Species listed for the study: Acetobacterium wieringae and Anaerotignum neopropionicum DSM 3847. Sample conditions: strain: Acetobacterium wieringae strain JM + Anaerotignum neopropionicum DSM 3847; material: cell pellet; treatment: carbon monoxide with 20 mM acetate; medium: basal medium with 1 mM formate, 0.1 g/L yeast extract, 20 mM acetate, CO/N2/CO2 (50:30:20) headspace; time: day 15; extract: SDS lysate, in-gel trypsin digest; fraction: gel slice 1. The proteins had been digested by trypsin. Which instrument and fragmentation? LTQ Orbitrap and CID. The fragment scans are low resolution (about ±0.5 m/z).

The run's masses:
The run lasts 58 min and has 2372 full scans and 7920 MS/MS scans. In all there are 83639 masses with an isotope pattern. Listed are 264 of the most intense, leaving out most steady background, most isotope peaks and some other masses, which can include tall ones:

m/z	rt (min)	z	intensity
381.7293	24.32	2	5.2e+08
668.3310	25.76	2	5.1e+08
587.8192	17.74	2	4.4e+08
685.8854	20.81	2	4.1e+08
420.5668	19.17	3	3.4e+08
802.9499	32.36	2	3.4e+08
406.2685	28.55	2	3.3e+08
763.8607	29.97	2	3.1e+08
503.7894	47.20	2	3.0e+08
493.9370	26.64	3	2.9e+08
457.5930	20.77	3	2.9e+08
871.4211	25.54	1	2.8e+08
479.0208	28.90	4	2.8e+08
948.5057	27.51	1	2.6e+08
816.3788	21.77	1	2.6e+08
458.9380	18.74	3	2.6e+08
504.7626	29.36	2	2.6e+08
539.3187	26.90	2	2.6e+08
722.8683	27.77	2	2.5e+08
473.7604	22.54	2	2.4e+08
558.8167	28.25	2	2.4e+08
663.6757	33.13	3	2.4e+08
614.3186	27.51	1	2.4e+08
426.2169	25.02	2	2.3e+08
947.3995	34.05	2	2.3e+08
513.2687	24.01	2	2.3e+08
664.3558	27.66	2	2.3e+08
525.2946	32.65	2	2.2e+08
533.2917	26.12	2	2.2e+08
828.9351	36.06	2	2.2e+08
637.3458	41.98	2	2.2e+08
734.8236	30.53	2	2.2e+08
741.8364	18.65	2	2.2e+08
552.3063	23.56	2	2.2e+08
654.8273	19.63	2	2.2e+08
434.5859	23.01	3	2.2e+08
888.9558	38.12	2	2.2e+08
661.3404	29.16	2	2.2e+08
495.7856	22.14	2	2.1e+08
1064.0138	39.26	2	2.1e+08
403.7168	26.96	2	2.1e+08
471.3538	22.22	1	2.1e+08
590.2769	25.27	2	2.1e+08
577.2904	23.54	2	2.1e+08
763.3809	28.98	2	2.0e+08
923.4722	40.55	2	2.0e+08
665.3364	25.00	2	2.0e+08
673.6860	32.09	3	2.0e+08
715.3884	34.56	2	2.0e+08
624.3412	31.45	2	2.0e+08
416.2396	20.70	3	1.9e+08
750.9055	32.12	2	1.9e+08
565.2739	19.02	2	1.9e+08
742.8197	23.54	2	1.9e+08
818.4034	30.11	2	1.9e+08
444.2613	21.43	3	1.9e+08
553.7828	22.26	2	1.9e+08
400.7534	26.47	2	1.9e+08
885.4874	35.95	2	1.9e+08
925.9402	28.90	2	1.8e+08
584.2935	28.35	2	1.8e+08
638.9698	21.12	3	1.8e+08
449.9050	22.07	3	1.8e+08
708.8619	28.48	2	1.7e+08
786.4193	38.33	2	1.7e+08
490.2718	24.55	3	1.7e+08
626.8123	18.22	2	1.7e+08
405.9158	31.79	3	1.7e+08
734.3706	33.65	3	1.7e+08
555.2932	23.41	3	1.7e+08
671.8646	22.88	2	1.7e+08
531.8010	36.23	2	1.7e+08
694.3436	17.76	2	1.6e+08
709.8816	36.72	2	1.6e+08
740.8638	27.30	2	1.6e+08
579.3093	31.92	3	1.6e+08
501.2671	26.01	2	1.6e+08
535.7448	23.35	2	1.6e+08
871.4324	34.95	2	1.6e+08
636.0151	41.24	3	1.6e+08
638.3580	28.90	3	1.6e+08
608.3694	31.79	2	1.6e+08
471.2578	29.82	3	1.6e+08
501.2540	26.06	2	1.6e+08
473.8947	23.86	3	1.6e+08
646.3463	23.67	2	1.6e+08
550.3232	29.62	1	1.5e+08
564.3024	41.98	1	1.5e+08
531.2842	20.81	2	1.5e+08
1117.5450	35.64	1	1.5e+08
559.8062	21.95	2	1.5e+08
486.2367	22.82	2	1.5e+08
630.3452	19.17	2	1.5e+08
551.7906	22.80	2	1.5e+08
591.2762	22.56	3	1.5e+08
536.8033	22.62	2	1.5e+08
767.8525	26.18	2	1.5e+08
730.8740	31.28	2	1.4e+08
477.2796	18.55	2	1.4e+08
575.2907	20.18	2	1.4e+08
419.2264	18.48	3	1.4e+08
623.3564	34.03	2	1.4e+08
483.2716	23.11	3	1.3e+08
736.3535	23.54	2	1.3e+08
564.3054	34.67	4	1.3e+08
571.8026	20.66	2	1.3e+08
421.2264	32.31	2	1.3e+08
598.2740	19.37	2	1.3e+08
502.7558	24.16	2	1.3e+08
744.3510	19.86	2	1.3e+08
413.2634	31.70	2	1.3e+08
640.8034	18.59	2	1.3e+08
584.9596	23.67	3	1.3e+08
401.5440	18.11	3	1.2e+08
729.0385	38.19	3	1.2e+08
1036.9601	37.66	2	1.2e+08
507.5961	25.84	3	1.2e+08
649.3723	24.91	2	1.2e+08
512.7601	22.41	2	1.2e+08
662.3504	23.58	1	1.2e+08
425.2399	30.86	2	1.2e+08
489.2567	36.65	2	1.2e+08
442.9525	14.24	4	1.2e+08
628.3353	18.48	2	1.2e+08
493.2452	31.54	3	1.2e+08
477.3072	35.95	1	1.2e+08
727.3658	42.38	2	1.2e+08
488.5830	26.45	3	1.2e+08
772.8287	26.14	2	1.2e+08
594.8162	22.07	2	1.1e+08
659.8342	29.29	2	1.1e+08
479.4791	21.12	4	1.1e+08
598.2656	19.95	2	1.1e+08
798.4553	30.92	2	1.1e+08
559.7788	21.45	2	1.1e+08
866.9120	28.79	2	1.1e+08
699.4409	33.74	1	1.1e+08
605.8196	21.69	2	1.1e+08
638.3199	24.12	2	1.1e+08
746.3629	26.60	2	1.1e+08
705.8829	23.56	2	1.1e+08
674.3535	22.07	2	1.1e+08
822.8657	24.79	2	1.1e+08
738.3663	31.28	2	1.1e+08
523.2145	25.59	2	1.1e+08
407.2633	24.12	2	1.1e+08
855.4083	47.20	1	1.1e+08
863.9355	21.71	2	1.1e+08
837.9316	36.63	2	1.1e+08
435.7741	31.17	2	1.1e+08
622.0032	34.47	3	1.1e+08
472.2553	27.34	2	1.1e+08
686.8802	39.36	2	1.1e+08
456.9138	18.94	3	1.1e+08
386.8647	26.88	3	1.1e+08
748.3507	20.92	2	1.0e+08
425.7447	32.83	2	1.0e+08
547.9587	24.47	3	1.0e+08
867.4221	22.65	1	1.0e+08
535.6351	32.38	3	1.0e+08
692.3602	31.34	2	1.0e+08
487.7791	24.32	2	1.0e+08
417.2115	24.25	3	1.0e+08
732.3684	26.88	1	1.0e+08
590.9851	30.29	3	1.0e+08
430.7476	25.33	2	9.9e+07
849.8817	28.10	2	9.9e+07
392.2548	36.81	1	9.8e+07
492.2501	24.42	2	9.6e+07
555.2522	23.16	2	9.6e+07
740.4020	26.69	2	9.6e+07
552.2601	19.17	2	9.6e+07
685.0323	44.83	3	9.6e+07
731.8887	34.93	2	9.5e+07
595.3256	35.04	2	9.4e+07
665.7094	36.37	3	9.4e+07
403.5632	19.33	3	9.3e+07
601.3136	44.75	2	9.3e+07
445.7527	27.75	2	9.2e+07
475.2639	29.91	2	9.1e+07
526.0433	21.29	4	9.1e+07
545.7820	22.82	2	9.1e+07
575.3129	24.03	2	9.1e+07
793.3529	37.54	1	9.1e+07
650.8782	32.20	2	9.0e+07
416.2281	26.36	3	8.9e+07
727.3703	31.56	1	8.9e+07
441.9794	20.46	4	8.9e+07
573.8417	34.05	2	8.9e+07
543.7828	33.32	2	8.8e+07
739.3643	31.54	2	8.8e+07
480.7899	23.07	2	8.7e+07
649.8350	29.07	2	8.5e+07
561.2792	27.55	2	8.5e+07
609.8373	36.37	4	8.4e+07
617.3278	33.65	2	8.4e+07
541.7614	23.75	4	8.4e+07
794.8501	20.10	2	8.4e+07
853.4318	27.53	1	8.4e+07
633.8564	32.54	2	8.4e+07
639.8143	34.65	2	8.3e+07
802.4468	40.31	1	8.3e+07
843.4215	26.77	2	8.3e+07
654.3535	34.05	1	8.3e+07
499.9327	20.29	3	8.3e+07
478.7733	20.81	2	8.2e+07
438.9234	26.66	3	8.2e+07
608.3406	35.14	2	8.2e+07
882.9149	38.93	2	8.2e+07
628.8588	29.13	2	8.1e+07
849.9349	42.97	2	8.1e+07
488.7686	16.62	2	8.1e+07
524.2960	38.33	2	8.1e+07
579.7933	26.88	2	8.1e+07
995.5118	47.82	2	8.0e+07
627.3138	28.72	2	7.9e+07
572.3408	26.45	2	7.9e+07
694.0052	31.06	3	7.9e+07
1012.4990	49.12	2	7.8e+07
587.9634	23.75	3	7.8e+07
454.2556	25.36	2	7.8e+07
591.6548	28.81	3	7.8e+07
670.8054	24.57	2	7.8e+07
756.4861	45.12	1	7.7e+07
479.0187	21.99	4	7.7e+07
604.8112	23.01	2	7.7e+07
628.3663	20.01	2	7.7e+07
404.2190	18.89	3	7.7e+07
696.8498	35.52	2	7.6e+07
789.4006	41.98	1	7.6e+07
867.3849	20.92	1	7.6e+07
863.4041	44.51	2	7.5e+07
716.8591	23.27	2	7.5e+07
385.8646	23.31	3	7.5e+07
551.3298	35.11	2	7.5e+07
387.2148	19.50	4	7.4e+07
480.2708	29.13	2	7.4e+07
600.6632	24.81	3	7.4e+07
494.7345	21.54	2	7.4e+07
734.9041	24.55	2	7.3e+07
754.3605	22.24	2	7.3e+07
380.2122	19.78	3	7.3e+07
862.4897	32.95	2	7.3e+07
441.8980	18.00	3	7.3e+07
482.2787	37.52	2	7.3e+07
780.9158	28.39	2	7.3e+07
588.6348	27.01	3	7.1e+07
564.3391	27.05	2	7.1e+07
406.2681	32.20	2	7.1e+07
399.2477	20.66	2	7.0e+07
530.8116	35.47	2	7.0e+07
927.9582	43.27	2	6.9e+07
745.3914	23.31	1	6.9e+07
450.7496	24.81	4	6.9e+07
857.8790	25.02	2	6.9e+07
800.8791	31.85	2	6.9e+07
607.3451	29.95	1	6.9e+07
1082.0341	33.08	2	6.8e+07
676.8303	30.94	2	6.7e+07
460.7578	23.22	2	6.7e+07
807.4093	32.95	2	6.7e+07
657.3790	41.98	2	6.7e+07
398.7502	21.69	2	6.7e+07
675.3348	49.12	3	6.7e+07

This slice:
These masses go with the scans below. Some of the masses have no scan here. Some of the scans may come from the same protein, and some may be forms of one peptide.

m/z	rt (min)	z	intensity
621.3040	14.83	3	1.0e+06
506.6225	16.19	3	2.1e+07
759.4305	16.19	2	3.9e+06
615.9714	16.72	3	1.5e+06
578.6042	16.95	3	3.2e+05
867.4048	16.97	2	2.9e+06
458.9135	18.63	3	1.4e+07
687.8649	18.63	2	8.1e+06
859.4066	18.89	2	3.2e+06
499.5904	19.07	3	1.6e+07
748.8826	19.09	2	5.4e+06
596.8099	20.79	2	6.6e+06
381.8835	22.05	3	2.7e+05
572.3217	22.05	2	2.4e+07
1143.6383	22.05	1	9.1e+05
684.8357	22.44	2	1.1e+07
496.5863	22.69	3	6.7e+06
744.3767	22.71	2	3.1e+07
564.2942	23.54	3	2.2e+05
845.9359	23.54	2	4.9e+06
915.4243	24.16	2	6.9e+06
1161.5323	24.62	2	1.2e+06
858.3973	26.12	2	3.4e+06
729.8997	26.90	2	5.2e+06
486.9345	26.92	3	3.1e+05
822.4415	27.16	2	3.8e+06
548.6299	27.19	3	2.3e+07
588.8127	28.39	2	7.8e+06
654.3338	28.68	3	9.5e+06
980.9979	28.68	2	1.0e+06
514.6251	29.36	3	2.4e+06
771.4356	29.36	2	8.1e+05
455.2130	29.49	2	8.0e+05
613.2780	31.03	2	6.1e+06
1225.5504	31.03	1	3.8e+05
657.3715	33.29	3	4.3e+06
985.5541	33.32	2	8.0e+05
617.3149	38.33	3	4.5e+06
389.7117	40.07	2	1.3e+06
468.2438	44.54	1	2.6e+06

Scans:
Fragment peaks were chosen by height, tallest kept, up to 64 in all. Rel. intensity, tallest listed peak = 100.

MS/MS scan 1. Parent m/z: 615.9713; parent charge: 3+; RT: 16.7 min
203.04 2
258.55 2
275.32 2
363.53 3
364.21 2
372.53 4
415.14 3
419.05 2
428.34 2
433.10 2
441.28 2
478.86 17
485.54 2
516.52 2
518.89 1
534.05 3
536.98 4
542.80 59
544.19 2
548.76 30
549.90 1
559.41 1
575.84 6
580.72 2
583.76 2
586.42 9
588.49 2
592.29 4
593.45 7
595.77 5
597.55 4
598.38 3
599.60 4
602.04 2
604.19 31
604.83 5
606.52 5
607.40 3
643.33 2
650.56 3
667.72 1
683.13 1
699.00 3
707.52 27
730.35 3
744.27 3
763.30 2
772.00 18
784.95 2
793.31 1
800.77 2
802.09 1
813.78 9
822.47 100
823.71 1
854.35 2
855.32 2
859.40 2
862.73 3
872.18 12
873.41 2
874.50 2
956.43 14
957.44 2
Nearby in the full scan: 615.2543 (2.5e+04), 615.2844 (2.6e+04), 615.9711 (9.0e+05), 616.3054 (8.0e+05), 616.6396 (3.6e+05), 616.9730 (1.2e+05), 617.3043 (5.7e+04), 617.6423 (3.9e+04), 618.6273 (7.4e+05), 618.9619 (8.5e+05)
Sequences that fit:
#1 AMTENNTQPEVDAAVKK (0.99)
Assigned peaks: 415.14 (b4-H2O) | 478.86 (y9++) | 542.80 (y10++) | 548.76 (y15+++) | 586.42 (y16-H2O+++) | 593.45 (y11++) | 650.56 (y12++) | 707.52 (y13++) | 730.35 (y7) | 744.27 (b7-H2O) | 772.00 (y14++) | 813.78 (y15-H2O++ or y15-NH3++) | 822.47 (y15++) | 956.43 (y9) | 957.44 (y9 isotope)

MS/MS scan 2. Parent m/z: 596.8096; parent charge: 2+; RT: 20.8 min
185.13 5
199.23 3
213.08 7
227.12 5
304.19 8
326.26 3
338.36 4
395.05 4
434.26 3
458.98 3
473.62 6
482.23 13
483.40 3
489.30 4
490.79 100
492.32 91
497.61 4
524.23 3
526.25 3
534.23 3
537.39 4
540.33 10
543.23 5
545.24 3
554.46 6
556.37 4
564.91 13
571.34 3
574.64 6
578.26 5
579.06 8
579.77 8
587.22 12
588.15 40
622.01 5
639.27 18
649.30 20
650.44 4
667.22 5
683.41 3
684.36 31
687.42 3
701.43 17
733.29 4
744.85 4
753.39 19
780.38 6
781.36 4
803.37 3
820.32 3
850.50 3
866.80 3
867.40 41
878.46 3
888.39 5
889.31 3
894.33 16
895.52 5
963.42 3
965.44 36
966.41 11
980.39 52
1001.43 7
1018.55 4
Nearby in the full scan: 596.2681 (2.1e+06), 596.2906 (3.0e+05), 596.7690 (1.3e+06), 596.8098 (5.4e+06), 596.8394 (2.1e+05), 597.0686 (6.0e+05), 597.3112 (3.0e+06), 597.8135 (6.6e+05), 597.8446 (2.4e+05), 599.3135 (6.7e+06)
Sequences that fit:
#1 LVLNNM[Oxidation]PGYR (0.99)
Assigned peaks: 185.13 (a2) | 326.26 (b3) | 338.36 (y2) | 434.26 (y7++) | 490.79 (y8++) | 492.32 (y4) | 537.39 (b5-NH3) | 540.33 (y9++) | 554.46 (b5) | 588.15 (prec-H2O++) | 639.27 (y5) | 683.41 (b6-H2O) | 684.36 (b6-NH3) | 701.43 (b6) | 753.39 (y6) | 780.38 (b7-H2O) | 867.40 (y7) | 980.39 (y8) | 1001.43 (b9-NH3) | 1018.55 (b9)

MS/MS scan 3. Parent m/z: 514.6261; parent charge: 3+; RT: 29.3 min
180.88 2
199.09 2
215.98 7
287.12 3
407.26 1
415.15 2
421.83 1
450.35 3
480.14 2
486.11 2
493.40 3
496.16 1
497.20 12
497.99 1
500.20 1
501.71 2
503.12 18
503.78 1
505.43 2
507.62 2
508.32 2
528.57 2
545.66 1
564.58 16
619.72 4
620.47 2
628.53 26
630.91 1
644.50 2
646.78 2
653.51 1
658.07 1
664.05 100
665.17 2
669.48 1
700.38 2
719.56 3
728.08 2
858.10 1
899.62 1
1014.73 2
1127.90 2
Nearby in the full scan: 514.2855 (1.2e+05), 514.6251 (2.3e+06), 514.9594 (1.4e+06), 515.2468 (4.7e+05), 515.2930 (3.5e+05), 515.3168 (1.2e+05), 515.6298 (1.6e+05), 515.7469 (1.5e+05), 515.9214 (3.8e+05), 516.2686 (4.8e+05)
Sequences that fit:
#1 SQAQIDAAIVKIER (0.99)
Assigned peaks: 215.98 (b2) | 450.35 (y8++) | 564.58 (y10++) | 628.53 (y11++) | 644.50 (y5) | 664.05 (y12++)

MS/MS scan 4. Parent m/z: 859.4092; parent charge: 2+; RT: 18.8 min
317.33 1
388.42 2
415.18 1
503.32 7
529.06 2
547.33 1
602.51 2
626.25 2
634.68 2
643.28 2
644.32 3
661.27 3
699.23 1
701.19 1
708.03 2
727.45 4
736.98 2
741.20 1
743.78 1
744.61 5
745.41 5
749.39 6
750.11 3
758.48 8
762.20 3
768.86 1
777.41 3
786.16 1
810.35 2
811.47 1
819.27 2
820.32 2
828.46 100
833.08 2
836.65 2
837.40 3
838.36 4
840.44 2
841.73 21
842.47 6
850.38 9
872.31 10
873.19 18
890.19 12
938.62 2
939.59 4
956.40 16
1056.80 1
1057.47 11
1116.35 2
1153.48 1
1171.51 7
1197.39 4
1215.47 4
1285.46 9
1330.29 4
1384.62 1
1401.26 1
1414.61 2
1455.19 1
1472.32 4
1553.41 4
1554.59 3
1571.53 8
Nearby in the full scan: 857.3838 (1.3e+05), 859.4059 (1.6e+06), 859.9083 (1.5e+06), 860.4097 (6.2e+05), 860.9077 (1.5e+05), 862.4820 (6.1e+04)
Sequences that fit:
#1 AMTENNTQPEVDAAVK (0.99)
Assigned peaks: 503.32 (y5) | 644.32 (b6-NH3) | 661.27 (b6) | 749.39 (y14-H2O++) | 758.48 (y14++) | 762.20 (b7) | 810.35 (y8-H2O) | 828.46 (y8) | 850.38 (prec-H2O++) | 872.31 (b8-H2O) | 873.19 (b8-NH3) | 890.19 (b8) | 956.40 (y9) | 1057.47 (y10) | 1116.35 (b10) | 1171.51 (y11) | 1197.39 (b11-H2O) | 1215.47 (b11) | 1285.46 (y12) | 1330.29 (b12) | 1553.41 (b15-H2O) | 1571.53 (b15)

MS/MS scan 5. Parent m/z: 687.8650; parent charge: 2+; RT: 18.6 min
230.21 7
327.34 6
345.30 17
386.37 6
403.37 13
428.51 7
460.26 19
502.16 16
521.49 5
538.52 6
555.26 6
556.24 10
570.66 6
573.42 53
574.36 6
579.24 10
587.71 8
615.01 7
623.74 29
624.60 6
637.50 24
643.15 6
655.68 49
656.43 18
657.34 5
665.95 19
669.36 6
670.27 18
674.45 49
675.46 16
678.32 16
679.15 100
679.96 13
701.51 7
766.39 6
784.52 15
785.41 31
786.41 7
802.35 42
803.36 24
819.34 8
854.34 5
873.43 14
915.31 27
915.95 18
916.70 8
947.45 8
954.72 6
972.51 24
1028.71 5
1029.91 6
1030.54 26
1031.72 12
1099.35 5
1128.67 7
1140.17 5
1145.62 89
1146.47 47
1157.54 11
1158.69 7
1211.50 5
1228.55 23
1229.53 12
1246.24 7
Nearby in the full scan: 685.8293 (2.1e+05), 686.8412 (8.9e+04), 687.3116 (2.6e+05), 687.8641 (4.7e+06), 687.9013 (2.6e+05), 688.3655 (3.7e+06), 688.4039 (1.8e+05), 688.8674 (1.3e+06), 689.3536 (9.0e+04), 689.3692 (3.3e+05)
Sequences that fit:
#1 TKDDLQTAVNAAK (0.99)
Assigned peaks: 230.21 (b2) | 327.34 (b3-H2O) | 345.30 (b3) | 386.37 (y4-NH3) | 403.37 (y4) | 460.26 (b4) | 502.16 (y5) | 555.26 (b5-H2O) | 556.24 (b5-NH3) | 637.50 (y12++) | 656.43 (y7-H2O) | 674.45 (y7) | 675.46 (y7 isotope) | 679.15 (prec-H2O++) | 701.51 (b6) | 784.52 (b7-H2O or y8-H2O) | 785.41 (b7-NH3 or y8-NH3) | 802.35 (y8 or b7) | 873.43 (b8) | 915.31 (y9) | 972.51 (b9) | 1030.54 (y10) | 1031.72 (y10 isotope) | 1128.67 (y11-NH3) | 1145.62 (y11) | 1146.47 (y11 isotope) | 1157.54 (b11) | 1158.69 (b11 isotope) | 1211.50 (b12-NH3) | 1228.55 (b12) | 1229.53 (b12 isotope)

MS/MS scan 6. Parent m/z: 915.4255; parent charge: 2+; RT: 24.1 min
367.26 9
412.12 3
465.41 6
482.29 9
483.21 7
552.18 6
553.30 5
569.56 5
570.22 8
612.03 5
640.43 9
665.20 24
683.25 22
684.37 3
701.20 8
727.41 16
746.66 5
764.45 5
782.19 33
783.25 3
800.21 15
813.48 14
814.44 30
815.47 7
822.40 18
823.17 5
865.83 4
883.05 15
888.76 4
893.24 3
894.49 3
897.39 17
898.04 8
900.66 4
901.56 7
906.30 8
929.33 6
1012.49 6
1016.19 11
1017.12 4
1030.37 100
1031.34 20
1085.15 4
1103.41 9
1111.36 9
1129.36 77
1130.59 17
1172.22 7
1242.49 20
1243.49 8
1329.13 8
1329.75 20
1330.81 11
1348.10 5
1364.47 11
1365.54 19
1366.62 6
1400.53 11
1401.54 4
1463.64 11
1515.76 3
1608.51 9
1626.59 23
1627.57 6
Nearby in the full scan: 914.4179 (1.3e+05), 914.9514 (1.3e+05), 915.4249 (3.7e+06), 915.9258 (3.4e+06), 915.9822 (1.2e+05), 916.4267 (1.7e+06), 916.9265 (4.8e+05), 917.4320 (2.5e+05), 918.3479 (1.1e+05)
Sequences that fit:
#1 SVAGDASLVTDSSSADYGK (0.99)
Assigned peaks: 367.26 (y3) | 412.12 (b5-H2O) | 482.29 (y4) | 570.22 (b7-H2O) | 640.43 (y6) | 665.20 (y13++) | 683.25 (b8-H2O) | 684.37 (b8-H2O isotope) | 701.20 (b8) | 727.41 (y7) | 782.19 (b9-H2O) | 783.25 (b9-H2O isotope) | 800.21 (b9) | 813.48 (y17-H2O++) | 814.44 (y8) | 815.47 (y8 isotope) | 822.40 (y17++) | 901.56 (b10) | 906.30 (prec-H2O++) | 929.33 (y9) | 1012.49 (y10-H2O) | 1016.19 (b11) | 1017.12 (b11 isotope) | 1030.37 (y10) | 1031.34 (y10 isotope) | 1103.41 (b12) | 1111.36 (y11-H2O) | 1129.36 (y11) | 1242.49 (y12) | 1243.49 (y12 isotope) | 1329.75 (y13) | 1330.81 (y13 isotope) | 1400.53 (y14) | 1401.54 (y14 isotope) | 1463.64 (b16) | 1515.76 (y15) | 1608.51 (b17-H2O) | 1626.59 (b17) | 1627.57 (b17 isotope)

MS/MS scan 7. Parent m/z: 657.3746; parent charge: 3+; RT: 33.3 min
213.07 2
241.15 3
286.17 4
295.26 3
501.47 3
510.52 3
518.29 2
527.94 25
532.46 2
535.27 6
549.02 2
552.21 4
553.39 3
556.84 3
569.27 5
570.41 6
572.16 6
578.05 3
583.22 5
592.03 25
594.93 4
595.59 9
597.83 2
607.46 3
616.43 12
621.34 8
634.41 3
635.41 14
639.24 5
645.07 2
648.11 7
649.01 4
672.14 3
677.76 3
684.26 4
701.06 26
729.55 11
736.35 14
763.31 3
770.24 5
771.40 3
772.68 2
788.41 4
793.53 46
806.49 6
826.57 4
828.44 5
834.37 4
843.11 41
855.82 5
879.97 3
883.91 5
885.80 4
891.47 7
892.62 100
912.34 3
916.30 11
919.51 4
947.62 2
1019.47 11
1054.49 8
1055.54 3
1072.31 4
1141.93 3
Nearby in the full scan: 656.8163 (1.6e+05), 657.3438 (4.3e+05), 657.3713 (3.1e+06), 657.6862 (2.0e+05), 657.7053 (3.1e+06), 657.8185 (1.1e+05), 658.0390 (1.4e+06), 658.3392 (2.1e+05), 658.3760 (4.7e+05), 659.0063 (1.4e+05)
Sequences that fit:
#1 SVVVNAMSKPEVIDAAVLK (0.99)
Assigned peaks: 286.17 (b3) | 527.94 (y10++) | 552.21 (b6-H2O) | 570.41 (b6) | 592.03 (y11++) | 595.59 (y17+++) | 616.43 (y6) | 621.34 (b12++) | 635.41 (y12++) | 677.76 (b13++) | 684.26 (b7-NH3) | 701.06 (y13++) | 729.55 (y7) | 736.35 (y14++) | 788.41 (b8) | 793.53 (y15++) | 806.49 (b16++) | 828.44 (y8) | 843.11 (y16++) | 892.62 (y17++) | 916.30 (b9) | 1054.49 (y10) | 1055.54 (y10 isotope)

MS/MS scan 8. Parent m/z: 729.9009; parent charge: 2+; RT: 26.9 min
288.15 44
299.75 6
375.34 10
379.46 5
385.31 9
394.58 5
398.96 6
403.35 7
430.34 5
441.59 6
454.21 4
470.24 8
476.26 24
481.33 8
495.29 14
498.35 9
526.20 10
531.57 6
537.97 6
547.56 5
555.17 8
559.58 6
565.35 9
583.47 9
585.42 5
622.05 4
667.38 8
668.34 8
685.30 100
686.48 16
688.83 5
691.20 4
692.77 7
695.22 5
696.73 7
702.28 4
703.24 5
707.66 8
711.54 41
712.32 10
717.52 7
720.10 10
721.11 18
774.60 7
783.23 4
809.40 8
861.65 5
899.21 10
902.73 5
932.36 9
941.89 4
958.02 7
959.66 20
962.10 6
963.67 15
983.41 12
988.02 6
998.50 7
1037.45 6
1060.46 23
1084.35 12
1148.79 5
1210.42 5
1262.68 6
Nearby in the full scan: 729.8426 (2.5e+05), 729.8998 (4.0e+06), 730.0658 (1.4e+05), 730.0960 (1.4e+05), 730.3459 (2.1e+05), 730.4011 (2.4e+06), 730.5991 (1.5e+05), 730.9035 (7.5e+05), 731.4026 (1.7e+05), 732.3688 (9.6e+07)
Sequences that fit:
#1 ADIVTGQANITSIR (0.99)
Assigned peaks: 288.15 (y2) | 375.34 (y3) | 476.26 (y4) | 667.38 (b7-H2O) | 668.34 (b7-NH3) | 685.30 (b7) | 686.48 (b7 isotope) | 703.24 (y6) | 721.11 (prec-H2O++) | 774.60 (y7) | 959.66 (y9) | 983.41 (b10) | 1060.46 (y10) | 1084.35 (b11)

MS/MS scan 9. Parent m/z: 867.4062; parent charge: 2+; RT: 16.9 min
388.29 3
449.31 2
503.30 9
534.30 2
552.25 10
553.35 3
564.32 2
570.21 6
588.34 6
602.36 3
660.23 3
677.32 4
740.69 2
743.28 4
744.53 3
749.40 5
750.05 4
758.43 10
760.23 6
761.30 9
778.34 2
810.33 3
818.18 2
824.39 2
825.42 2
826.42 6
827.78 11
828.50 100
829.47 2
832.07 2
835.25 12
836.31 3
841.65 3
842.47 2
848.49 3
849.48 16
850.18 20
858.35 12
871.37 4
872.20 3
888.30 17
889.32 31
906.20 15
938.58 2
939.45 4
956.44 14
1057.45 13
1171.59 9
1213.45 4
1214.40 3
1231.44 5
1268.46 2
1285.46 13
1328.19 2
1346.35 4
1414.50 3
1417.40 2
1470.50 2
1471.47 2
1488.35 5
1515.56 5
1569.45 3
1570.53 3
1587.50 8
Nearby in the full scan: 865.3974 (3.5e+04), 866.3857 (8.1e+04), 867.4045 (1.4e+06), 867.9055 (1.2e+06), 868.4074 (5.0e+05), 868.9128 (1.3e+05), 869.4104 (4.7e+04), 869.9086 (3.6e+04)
Compared with scan 4, the neutral mass is about 15.99 Da heavier. Recurring here: that scan's y5, y8, y9, y10, y11, y12 and y14++. Moved by the same mass: that scan's b6 to 677.32, b7 to 778.34, b8 to 906.20, b11 to 1231.44, b12 to 1346.35.
Sequences that fit:
#1 AM[Oxidation]TENNTQPEVDAAVK (0.99)
Assigned peaks: 388.29 (y4) | 503.30 (y5) | 602.36 (y6) | 660.23 (b6-NH3) | 677.32 (b6) | 758.43 (y14++) | 760.23 (b7-H2O) | 761.30 (b7-NH3) | 778.34 (b7) | 810.33 (y8-H2O) | 828.50 (y8) | 829.47 (y8 isotope) | 858.35 (prec-H2O++) | 888.30 (b8-H2O) | 889.32 (b8-NH3) | 906.20 (b8) | 939.45 (y9-NH3) | 956.44 (y9) | 1057.45 (y10) | 1171.59 (y11) | 1213.45 (b11-H2O) | 1231.44 (b11) | 1268.46 (y12-NH3) | 1285.46 (y12) | 1346.35 (b12) | 1414.50 (y13) | 1417.40 (b13) | 1470.50 (b14-H2O) | 1488.35 (b14) | 1515.56 (y14) | 1569.45 (b15-H2O) | 1570.53 (b15-NH3) | 1587.50 (b15)

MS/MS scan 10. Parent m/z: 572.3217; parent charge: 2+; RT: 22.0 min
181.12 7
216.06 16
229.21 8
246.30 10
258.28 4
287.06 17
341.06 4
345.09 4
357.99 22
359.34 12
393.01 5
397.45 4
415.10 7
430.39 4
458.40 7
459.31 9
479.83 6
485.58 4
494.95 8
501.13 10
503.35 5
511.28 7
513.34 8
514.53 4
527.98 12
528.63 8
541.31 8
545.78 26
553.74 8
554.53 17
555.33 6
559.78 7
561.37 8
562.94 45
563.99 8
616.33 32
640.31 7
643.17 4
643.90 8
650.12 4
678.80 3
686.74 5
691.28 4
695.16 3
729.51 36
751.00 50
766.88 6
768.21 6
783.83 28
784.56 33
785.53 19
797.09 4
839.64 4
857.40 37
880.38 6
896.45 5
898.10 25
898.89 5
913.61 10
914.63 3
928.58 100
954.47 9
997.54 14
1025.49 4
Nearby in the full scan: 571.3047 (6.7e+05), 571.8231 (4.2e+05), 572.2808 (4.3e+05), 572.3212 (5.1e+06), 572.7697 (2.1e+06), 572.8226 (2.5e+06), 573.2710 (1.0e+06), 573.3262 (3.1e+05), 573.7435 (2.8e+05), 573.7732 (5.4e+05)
Sequences that fit:
#1 SQAQIDAAIVK (0.99)
Assigned peaks: 216.06 (b2) | 229.21 (y2-NH3) | 246.30 (y2) | 287.06 (b3) | 359.34 (y3) | 415.10 (b4) | 430.39 (y4) | 501.13 (y5) | 511.28 (b5-NH3) | 562.94 (prec-H2O++) | 616.33 (y6) | 643.17 (b6) | 729.51 (y7) | 857.40 (y8) | 880.38 (b9-H2O) | 928.58 (y9) | 997.54 (b10)

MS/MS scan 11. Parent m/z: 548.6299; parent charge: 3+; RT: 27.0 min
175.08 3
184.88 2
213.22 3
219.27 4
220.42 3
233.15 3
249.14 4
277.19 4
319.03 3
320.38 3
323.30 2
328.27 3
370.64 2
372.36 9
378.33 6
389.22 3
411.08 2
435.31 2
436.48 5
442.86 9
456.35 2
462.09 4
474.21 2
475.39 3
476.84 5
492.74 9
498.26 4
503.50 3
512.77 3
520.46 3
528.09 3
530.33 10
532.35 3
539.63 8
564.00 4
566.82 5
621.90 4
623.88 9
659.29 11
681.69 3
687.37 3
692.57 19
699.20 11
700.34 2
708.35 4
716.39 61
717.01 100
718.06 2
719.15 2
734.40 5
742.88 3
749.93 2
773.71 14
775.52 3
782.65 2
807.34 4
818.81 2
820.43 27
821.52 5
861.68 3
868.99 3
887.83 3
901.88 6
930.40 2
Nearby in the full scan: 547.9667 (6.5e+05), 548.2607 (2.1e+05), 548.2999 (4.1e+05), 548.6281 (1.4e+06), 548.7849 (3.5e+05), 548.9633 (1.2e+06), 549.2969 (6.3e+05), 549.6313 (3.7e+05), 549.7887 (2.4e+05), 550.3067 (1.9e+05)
Sequences that fit:
#1 VIDANFLKPQDGQAK (0.90)
Assigned peaks: 213.22 (b2) | 372.36 (y7++) | 492.74 (y9++) | 659.29 (y12++) | 716.39 (y13++)

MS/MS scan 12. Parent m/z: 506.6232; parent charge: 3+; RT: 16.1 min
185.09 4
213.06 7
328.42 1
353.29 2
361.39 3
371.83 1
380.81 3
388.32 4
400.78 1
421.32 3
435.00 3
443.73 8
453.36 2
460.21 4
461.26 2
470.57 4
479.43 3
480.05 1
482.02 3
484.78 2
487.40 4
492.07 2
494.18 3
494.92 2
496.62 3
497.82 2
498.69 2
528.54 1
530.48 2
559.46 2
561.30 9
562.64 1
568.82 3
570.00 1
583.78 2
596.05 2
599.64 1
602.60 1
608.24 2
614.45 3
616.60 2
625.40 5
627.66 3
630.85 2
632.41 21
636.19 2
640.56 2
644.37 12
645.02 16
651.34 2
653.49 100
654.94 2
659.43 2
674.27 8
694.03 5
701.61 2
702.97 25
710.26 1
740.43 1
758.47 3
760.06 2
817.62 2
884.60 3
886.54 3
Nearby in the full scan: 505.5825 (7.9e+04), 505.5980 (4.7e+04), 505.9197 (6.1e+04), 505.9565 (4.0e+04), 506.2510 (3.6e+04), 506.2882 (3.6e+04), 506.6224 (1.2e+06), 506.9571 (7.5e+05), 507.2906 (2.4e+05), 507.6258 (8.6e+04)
Sequences that fit:
#1 IVDKGTSGQATVTIK (0.99)
Assigned peaks: 185.09 (a2) | 213.06 (b2) | 361.39 (y3) | 380.81 (y7++) | 460.21 (y4) | 479.43 (b10++) | 561.30 (y5) | 596.05 (y12++) | 632.41 (y6) | 644.37 (y13-H2O++) | 653.49 (y13++) | 702.97 (y14++) | 758.47 (b8)

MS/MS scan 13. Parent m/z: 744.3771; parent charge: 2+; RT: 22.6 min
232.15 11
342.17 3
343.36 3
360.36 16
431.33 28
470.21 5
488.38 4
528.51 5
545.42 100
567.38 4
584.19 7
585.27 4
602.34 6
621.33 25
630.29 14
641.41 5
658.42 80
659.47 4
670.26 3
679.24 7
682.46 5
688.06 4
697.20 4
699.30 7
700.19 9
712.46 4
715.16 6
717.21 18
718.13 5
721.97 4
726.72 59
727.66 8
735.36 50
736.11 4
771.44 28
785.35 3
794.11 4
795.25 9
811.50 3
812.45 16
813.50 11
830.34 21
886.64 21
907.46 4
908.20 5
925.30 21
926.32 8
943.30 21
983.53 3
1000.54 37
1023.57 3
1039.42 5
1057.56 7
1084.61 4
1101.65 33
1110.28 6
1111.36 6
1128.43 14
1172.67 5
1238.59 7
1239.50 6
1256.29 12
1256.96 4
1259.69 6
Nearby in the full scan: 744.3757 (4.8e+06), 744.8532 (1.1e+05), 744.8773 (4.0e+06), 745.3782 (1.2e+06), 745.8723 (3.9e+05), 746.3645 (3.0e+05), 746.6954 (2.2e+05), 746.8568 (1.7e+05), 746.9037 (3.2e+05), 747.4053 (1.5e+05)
Sequences that fit:
#1 IDSATNDIINAQGR (0.99)
Assigned peaks: 232.15 (y2) | 342.17 (y3-H2O) | 360.36 (y3) | 431.33 (y4) | 470.21 (b5-H2O) | 488.38 (b5) | 545.42 (y5) | 584.19 (b6-H2O) | 602.34 (b6) | 621.33 (y12-H2O++) | 630.29 (y12++) | 641.41 (y6-NH3) | 658.42 (y6) | 659.47 (y6 isotope) | 688.06 (y13++) | 699.30 (b7-H2O) | 700.19 (b7-NH3) | 717.21 (b7) | 718.13 (b7 isotope) | 735.36 (prec-H2O++) | 771.44 (y7) | 812.45 (b8-H2O) | 830.34 (b8) | 886.64 (y8) | 925.30 (b9-H2O) | 943.30 (b9) | 983.53 (y9-NH3) | 1000.54 (y9) | 1039.42 (b10-H2O) | 1057.56 (b10) | 1084.61 (y10-NH3) | 1101.65 (y10) | 1128.43 (b11) | 1172.67 (y11) | 1238.59 (b12-H2O) | 1259.69 (y12)

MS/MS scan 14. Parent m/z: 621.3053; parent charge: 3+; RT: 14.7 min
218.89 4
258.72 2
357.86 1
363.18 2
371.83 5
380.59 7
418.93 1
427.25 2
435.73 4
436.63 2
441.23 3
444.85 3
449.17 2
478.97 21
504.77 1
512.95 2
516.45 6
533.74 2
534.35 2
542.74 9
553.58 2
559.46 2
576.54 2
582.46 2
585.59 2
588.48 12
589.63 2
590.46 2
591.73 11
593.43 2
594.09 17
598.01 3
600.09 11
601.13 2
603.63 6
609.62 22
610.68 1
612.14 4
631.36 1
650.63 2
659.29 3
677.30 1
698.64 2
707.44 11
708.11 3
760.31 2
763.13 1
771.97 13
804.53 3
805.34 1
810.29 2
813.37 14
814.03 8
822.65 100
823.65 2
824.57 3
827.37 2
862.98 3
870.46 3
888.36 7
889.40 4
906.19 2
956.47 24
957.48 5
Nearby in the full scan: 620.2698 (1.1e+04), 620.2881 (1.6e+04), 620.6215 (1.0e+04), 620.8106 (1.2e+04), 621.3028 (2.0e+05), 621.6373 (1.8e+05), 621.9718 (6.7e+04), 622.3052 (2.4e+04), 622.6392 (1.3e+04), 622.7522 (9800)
Compared with scan 1, this peptide measures about 16.00 Da heavier. The peaks in common include that scan's y9, y9++, y10++, y13++, y14++ and y15++.
Sequences that fit:
#1 AM[Oxidation]TENNTQPEVDAAVKK (0.99)
Assigned peaks: 218.89 (b2) | 478.97 (y9++) | 516.45 (y5) | 542.74 (y10++) | 591.73 (y16-H2O+++) | 707.44 (y13++) | 760.31 (b7-H2O) | 771.97 (y14++) | 813.37 (y15-H2O++) | 822.65 (y15++) | 888.36 (b8-H2O) | 889.40 (b8-H2O isotope) | 906.19 (b8) | 956.47 (y9) | 957.48 (y9 isotope)

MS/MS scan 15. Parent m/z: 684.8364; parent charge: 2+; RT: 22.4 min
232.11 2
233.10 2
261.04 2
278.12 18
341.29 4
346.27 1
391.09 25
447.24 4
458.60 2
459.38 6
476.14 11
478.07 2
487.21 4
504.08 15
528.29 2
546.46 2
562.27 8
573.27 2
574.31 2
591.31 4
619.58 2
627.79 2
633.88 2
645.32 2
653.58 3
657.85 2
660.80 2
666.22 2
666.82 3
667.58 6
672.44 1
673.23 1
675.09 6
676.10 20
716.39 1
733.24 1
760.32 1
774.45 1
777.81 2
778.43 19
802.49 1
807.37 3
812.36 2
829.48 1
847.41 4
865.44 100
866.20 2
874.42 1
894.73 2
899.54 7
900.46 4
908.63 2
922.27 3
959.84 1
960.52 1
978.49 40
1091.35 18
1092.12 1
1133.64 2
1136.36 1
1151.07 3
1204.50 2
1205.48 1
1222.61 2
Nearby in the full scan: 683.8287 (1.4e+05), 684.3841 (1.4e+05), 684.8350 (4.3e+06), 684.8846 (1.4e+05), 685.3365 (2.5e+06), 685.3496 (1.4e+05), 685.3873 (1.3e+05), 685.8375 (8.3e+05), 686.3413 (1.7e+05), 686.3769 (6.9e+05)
Sequences that fit:
#1 YNLISSEDTQAK (0.99)
Assigned peaks: 278.12 (b2) | 391.09 (b3) | 447.24 (y4) | 476.14 (a4) | 487.21 (b4-NH3) | 504.08 (b4) | 562.27 (y5) | 573.27 (b5-H2O) | 591.31 (b5) | 676.10 (prec-H2O++) | 778.43 (y7) | 807.37 (b7) | 847.41 (y8-H2O) | 865.44 (y8) | 922.27 (b8) | 978.49 (y9) | 1091.35 (y10) | 1222.61 (b11)

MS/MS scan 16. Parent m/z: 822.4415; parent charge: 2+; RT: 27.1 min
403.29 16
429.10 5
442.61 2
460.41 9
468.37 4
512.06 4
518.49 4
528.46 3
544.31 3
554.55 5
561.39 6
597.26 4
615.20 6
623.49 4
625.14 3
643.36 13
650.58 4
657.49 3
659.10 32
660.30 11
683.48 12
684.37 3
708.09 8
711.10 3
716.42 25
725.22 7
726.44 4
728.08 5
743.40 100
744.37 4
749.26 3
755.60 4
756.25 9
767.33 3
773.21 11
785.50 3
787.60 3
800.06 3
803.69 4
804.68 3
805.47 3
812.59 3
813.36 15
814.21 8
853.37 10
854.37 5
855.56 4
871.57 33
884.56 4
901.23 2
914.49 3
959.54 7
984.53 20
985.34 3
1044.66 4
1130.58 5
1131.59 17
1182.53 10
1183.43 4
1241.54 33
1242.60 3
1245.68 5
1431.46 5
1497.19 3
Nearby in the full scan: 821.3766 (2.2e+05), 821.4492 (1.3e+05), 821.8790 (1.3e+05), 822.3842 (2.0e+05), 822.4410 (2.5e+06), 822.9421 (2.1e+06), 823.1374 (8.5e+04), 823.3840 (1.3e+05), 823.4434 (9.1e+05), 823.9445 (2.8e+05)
Sequences that fit:
#1 VIDANFLKPQDGQAK (0.99)
Assigned peaks: 403.29 (y4) | 623.49 (y11++) | 643.36 (b6-NH3) | 659.10 (y12++) | 716.42 (y13++) | 725.22 (y7-H2O) | 743.40 (y7) | 744.37 (y7 isotope) | 756.25 (b7-NH3) | 773.21 (b7 or y14++) | 813.36 (prec-H2O++) | 853.37 (y8-H2O) | 871.57 (y8) | 884.56 (b8-NH3) | 984.53 (y9) | 985.34 (y9 isotope) | 1131.59 (y10) | 1241.54 (b11) | 1242.60 (b11 isotope) | 1245.68 (y11)

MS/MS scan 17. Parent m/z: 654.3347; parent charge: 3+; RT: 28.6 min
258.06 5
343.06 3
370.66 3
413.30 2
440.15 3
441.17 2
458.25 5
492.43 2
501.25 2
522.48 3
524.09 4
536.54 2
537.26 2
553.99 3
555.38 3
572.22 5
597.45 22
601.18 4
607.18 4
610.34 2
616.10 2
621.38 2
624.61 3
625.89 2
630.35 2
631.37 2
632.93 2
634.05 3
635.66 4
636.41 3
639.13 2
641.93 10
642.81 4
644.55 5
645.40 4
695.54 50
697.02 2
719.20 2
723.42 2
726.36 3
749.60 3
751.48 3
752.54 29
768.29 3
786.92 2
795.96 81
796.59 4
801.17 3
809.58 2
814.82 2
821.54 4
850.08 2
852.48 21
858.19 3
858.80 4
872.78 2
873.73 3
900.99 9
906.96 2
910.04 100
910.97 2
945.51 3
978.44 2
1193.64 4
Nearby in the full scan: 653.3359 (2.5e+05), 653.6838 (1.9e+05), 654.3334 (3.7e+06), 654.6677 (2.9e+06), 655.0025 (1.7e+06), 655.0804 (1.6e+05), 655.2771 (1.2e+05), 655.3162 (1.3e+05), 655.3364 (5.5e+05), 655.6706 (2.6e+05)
Sequences that fit:
#1 AADLSNPVPLKESDFTEK (0.99)
Assigned peaks: 440.15 (b5-H2O) | 458.25 (b5) | 524.09 (y4) | 572.22 (b6) | 597.45 (y10++) | 639.13 (y5) | 695.54 (y12++) | 726.36 (y6) | 752.54 (y13++) | 768.29 (b8) | 795.96 (y14++) | 852.48 (y15++) | 900.99 (y16-H2O++) | 910.04 (y16++) | 945.51 (y17++) | 978.44 (b10) | 1193.64 (y10)

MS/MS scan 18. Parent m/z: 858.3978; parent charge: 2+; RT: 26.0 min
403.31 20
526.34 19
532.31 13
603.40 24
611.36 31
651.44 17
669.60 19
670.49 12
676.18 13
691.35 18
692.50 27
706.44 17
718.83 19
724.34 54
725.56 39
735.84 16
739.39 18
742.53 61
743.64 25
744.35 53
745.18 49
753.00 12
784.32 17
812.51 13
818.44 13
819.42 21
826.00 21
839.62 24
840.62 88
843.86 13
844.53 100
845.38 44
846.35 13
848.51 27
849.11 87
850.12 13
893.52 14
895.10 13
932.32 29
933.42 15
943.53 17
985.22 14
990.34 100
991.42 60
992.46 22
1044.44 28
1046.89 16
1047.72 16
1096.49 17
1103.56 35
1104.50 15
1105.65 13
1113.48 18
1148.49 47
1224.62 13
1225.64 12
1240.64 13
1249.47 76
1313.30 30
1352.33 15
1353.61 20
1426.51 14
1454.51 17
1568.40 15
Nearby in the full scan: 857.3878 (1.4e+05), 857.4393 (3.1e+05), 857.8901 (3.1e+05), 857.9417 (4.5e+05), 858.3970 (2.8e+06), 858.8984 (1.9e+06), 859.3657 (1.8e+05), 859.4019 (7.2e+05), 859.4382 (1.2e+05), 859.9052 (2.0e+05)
Sequences that fit:
#1 GYFVTTDNSQAEIDR (0.99)
Assigned peaks: 532.31 (y4) | 784.32 (b7) | 818.44 (y7) | 849.11 (prec-H2O++) | 932.32 (y8) | 933.42 (y8 isotope) | 985.22 (b9) | 1113.48 (b10) | 1148.49 (y10) | 1249.47 (y11) | 1426.51 (b13)

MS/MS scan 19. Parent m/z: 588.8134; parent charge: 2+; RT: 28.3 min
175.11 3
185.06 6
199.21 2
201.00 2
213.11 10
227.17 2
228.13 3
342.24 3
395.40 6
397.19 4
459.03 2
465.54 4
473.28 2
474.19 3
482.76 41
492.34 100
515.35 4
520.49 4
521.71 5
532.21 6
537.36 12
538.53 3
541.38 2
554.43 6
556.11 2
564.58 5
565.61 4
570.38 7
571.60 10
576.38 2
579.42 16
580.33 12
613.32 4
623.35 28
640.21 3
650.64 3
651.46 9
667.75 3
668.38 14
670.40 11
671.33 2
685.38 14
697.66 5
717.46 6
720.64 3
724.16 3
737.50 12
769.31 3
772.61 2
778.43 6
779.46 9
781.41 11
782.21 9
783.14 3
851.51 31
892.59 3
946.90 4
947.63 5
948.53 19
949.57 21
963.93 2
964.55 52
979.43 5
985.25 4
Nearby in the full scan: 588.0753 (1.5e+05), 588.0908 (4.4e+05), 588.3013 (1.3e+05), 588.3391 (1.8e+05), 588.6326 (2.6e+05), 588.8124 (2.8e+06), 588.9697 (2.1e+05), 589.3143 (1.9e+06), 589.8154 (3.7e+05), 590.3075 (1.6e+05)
Against scan 2, this peptide measures about 15.99 Da lighter. Recurring here: scan 2's b5 and y4. Shifted by that mass: that scan's b6 to 685.38, y5 to 623.35, y6 to 737.50, y7 to 851.51, y8 to 964.55.
Sequences that fit:
#1 LVLNNMPGYR (0.99)
Assigned peaks: 175.11 (y1) | 213.11 (b2) | 395.40 (y3) | 482.76 (y8++) | 492.34 (y4) | 537.36 (b5-NH3) | 538.53 (b5-NH3 isotope) | 554.43 (b5) | 623.35 (y5) | 668.38 (b6-NH3) | 685.38 (b6) | 737.50 (y6) | 851.51 (y7) | 964.55 (y8)

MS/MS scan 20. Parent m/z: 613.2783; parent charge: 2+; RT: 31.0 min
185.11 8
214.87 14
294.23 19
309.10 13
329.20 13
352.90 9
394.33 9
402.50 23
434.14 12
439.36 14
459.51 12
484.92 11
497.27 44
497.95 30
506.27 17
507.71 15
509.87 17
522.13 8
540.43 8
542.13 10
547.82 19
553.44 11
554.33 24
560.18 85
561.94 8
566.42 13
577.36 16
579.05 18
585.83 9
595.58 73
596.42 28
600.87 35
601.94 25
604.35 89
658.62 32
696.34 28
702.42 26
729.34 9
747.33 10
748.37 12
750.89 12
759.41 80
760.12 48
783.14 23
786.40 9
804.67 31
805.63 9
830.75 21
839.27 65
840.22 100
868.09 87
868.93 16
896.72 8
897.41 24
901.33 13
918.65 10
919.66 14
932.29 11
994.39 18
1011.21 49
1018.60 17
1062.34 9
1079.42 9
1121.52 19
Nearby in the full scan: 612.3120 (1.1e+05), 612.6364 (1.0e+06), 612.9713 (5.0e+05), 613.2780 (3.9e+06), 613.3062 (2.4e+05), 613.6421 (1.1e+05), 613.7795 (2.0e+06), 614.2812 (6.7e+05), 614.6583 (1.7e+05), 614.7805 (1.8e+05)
Sequences that fit:
#1 DVNNSDTWFK (0.99)
Assigned peaks: 214.87 (b2) | 294.23 (y2) | 329.20 (b3) | 506.27 (y8++) | 604.35 (prec-H2O++) | 696.34 (y5) | 783.14 (y6) | 897.41 (y7) | 932.29 (b8) | 1011.21 (y8) | 1062.34 (b9-NH3) | 1079.42 (b9)

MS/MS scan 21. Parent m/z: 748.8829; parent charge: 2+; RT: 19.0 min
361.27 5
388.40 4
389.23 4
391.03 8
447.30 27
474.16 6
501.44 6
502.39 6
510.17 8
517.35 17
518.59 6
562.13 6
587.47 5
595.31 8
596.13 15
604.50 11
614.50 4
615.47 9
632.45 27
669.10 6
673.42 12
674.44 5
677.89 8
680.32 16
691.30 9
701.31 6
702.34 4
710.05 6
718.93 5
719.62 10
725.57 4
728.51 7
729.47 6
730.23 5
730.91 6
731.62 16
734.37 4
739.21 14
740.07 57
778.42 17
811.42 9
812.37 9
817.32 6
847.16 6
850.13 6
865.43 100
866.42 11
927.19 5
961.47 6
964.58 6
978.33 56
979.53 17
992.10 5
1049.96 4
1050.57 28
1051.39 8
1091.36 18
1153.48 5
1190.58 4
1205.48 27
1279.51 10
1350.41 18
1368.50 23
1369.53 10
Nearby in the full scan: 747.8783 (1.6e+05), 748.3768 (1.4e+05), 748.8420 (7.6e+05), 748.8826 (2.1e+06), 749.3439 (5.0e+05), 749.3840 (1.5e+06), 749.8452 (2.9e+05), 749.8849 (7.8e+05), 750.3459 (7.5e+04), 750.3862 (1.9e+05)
Compared with scan 15, the neutral mass is about 128.09 Da heavier. Shared peaks include scan 15's y4, y5, y7, y8, y9 and y10. Moved by the same mass: scan 15's b4 to 632.45 (b5 here), b5 to 719.62 (b6 here), b8 to 1050.57 (b9 here).
Sequences that fit:
#1 KYNLISSEDTQAK (0.99)
Assigned peaks: 447.30 (y4) | 501.44 (b4-H2O) | 502.39 (b4-NH3) | 562.13 (y5) | 604.50 (a5) | 614.50 (b5-H2O) | 615.47 (b5-NH3) | 632.45 (b5) | 673.42 (y6-H2O) | 674.44 (y6-H2O isotope) | 691.30 (y6) | 701.31 (b6-H2O) | 719.62 (b6) | 740.07 (prec-H2O++) | 778.42 (y7) | 865.43 (y8) | 866.42 (y8 isotope) | 961.47 (y9-NH3) | 978.33 (y9) | 1050.57 (b9) | 1051.39 (b9 isotope) | 1091.36 (y10) | 1205.48 (y11) | 1279.51 (b11) | 1368.50 (y12) | 1369.53 (y12 isotope)

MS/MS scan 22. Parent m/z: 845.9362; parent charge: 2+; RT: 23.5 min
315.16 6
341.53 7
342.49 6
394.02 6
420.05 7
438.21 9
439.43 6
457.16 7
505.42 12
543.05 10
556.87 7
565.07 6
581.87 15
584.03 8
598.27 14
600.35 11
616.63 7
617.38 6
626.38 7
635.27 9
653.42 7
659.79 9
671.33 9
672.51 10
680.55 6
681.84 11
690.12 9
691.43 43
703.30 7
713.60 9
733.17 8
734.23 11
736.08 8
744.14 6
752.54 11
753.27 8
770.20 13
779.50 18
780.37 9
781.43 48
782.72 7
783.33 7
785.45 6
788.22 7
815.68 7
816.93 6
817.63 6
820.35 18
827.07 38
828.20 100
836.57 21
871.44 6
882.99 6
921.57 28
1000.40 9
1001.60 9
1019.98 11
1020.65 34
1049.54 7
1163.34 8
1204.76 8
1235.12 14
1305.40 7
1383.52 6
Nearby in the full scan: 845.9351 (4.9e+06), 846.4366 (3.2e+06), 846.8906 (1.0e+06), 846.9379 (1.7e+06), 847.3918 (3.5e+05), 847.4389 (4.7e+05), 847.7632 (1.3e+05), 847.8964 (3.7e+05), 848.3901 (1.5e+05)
Sequences that fit:
#1 EGAQATIVTEPGVQYK (0.99)
Assigned peaks: 438.21 (y3) | 457.16 (b5) | 671.33 (b7) | 691.43 (y6) | 752.54 (b8-H2O) | 770.20 (b8) | 781.43 (y15++) | 820.35 (y7) | 871.44 (b9) | 921.57 (y8) | 1000.40 (b10) | 1020.65 (y9)

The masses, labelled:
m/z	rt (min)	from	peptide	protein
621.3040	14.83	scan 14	AM[Oxidation]TENNTQPEVDAAVKK	Ig domain-containing protein (A0A5D0WN88)
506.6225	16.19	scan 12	IVDKGTSGQATVTIK	Ig domain-containing protein (A0A5D0WN88)
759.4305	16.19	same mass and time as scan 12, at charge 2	IVDKGTSGQATVTIK	Ig domain-containing protein (A0A5D0WN88)
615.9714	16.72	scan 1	AMTENNTQPEVDAAVKK	Ig domain-containing protein (A0A5D0WN88)
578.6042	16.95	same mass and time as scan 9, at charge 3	AM[Oxidation]TENNTQPEVDAAVK	Ig domain-containing protein (A0A5D0WN88)
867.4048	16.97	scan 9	AM[Oxidation]TENNTQPEVDAAVK	Ig domain-containing protein (A0A5D0WN88)
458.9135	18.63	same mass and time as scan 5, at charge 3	TKDDLQTAVNAAK	Ig domain-containing protein (A0A5D0WN88)
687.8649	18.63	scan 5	TKDDLQTAVNAAK	Ig domain-containing protein (A0A5D0WN88)
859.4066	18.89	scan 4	AMTENNTQPEVDAAVK	Ig domain-containing protein (A0A5D0WN88)
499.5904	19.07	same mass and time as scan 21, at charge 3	KYNLISSEDTQAK	Ig domain-containing protein (A0A5D0WN88)
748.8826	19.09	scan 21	KYNLISSEDTQAK	Ig domain-containing protein (A0A5D0WN88)
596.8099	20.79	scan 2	LVLNNM[Oxidation]PGYR	Ig domain-containing protein (A0A5D0WN88)
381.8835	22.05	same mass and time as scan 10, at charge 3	SQAQIDAAIVK	Ig domain-containing protein (A0A5D0WN88)
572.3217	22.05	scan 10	SQAQIDAAIVK	Ig domain-containing protein (A0A5D0WN88)
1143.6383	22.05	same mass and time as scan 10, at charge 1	SQAQIDAAIVK	Ig domain-containing protein (A0A5D0WN88)
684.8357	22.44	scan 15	YNLISSEDTQAK	Ig domain-containing protein (A0A5D0WN88)
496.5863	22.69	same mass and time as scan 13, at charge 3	IDSATNDIINAQGR	Ig domain-containing protein (A0A5D0WN88)
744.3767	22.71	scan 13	IDSATNDIINAQGR	Ig domain-containing protein (A0A5D0WN88)
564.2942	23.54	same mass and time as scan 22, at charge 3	EGAQATIVTEPGVQYK	Ig domain-containing protein (A0A5D0WN88)
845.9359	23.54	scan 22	EGAQATIVTEPGVQYK	Ig domain-containing protein (A0A5D0WN88)
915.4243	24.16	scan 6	SVAGDASLVTDSSSADYGK	Ig domain-containing protein (A0A5D0WN88)
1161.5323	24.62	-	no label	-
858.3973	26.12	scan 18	GYFVTTDNSQAEIDR	Ig domain-containing protein (A0A5D0WN88)
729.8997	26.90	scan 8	ADIVTGQANITSIR	Ig domain-containing protein (A0A5D0WN88)
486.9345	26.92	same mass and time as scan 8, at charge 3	ADIVTGQANITSIR	Ig domain-containing protein (A0A5D0WN88)
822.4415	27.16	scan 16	VIDANFLKPQDGQAK	Ig domain-containing protein (A0A5D0WN88)
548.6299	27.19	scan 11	VIDANFLKPQDGQAK	Ig domain-containing protein (A0A5D0WN88)
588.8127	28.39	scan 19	LVLNNMPGYR	Ig domain-containing protein (A0A5D0WN88)
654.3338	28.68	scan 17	AADLSNPVPLKESDFTEK	Ig domain-containing protein (A0A5D0WN88)
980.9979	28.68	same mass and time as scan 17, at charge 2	AADLSNPVPLKESDFTEK	Ig domain-containing protein (A0A5D0WN88)
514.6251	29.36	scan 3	SQAQIDAAIVKIER	Ig domain-containing protein (A0A5D0WN88)
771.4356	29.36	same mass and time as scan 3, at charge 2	SQAQIDAAIVKIER	Ig domain-containing protein (A0A5D0WN88)
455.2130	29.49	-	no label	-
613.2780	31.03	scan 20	DVNNSDTWFK	Ig domain-containing protein (A0A5D0WN88)
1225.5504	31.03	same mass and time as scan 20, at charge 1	DVNNSDTWFK	Ig domain-containing protein (A0A5D0WN88)
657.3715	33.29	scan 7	SVVVNAMSKPEVIDAAVLK	Ig domain-containing protein (A0A5D0WN88)
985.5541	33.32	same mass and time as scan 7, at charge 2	SVVVNAMSKPEVIDAAVLK	Ig domain-containing protein (A0A5D0WN88)
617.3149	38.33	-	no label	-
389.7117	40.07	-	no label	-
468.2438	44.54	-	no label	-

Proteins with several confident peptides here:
- Scans 1, 2, 3, 4, 5, 6, 7, 8, 9, 10, 11, 12, 13, 14, 15, 16, 17, 18, 19, 20, 21 and 22: 18 peptides of Ig domain-containing protein (FXB42_07885, A0A5D0WN88, Acetobacterium wieringae). These scans cover residues 28-43, 123-132, 147-156, 337-353, 457-475, 576-590, 748-761, 786-803, 816-830, 880-906, 946-958, 1202-1215 and 1262-1295 of its 1316 residues.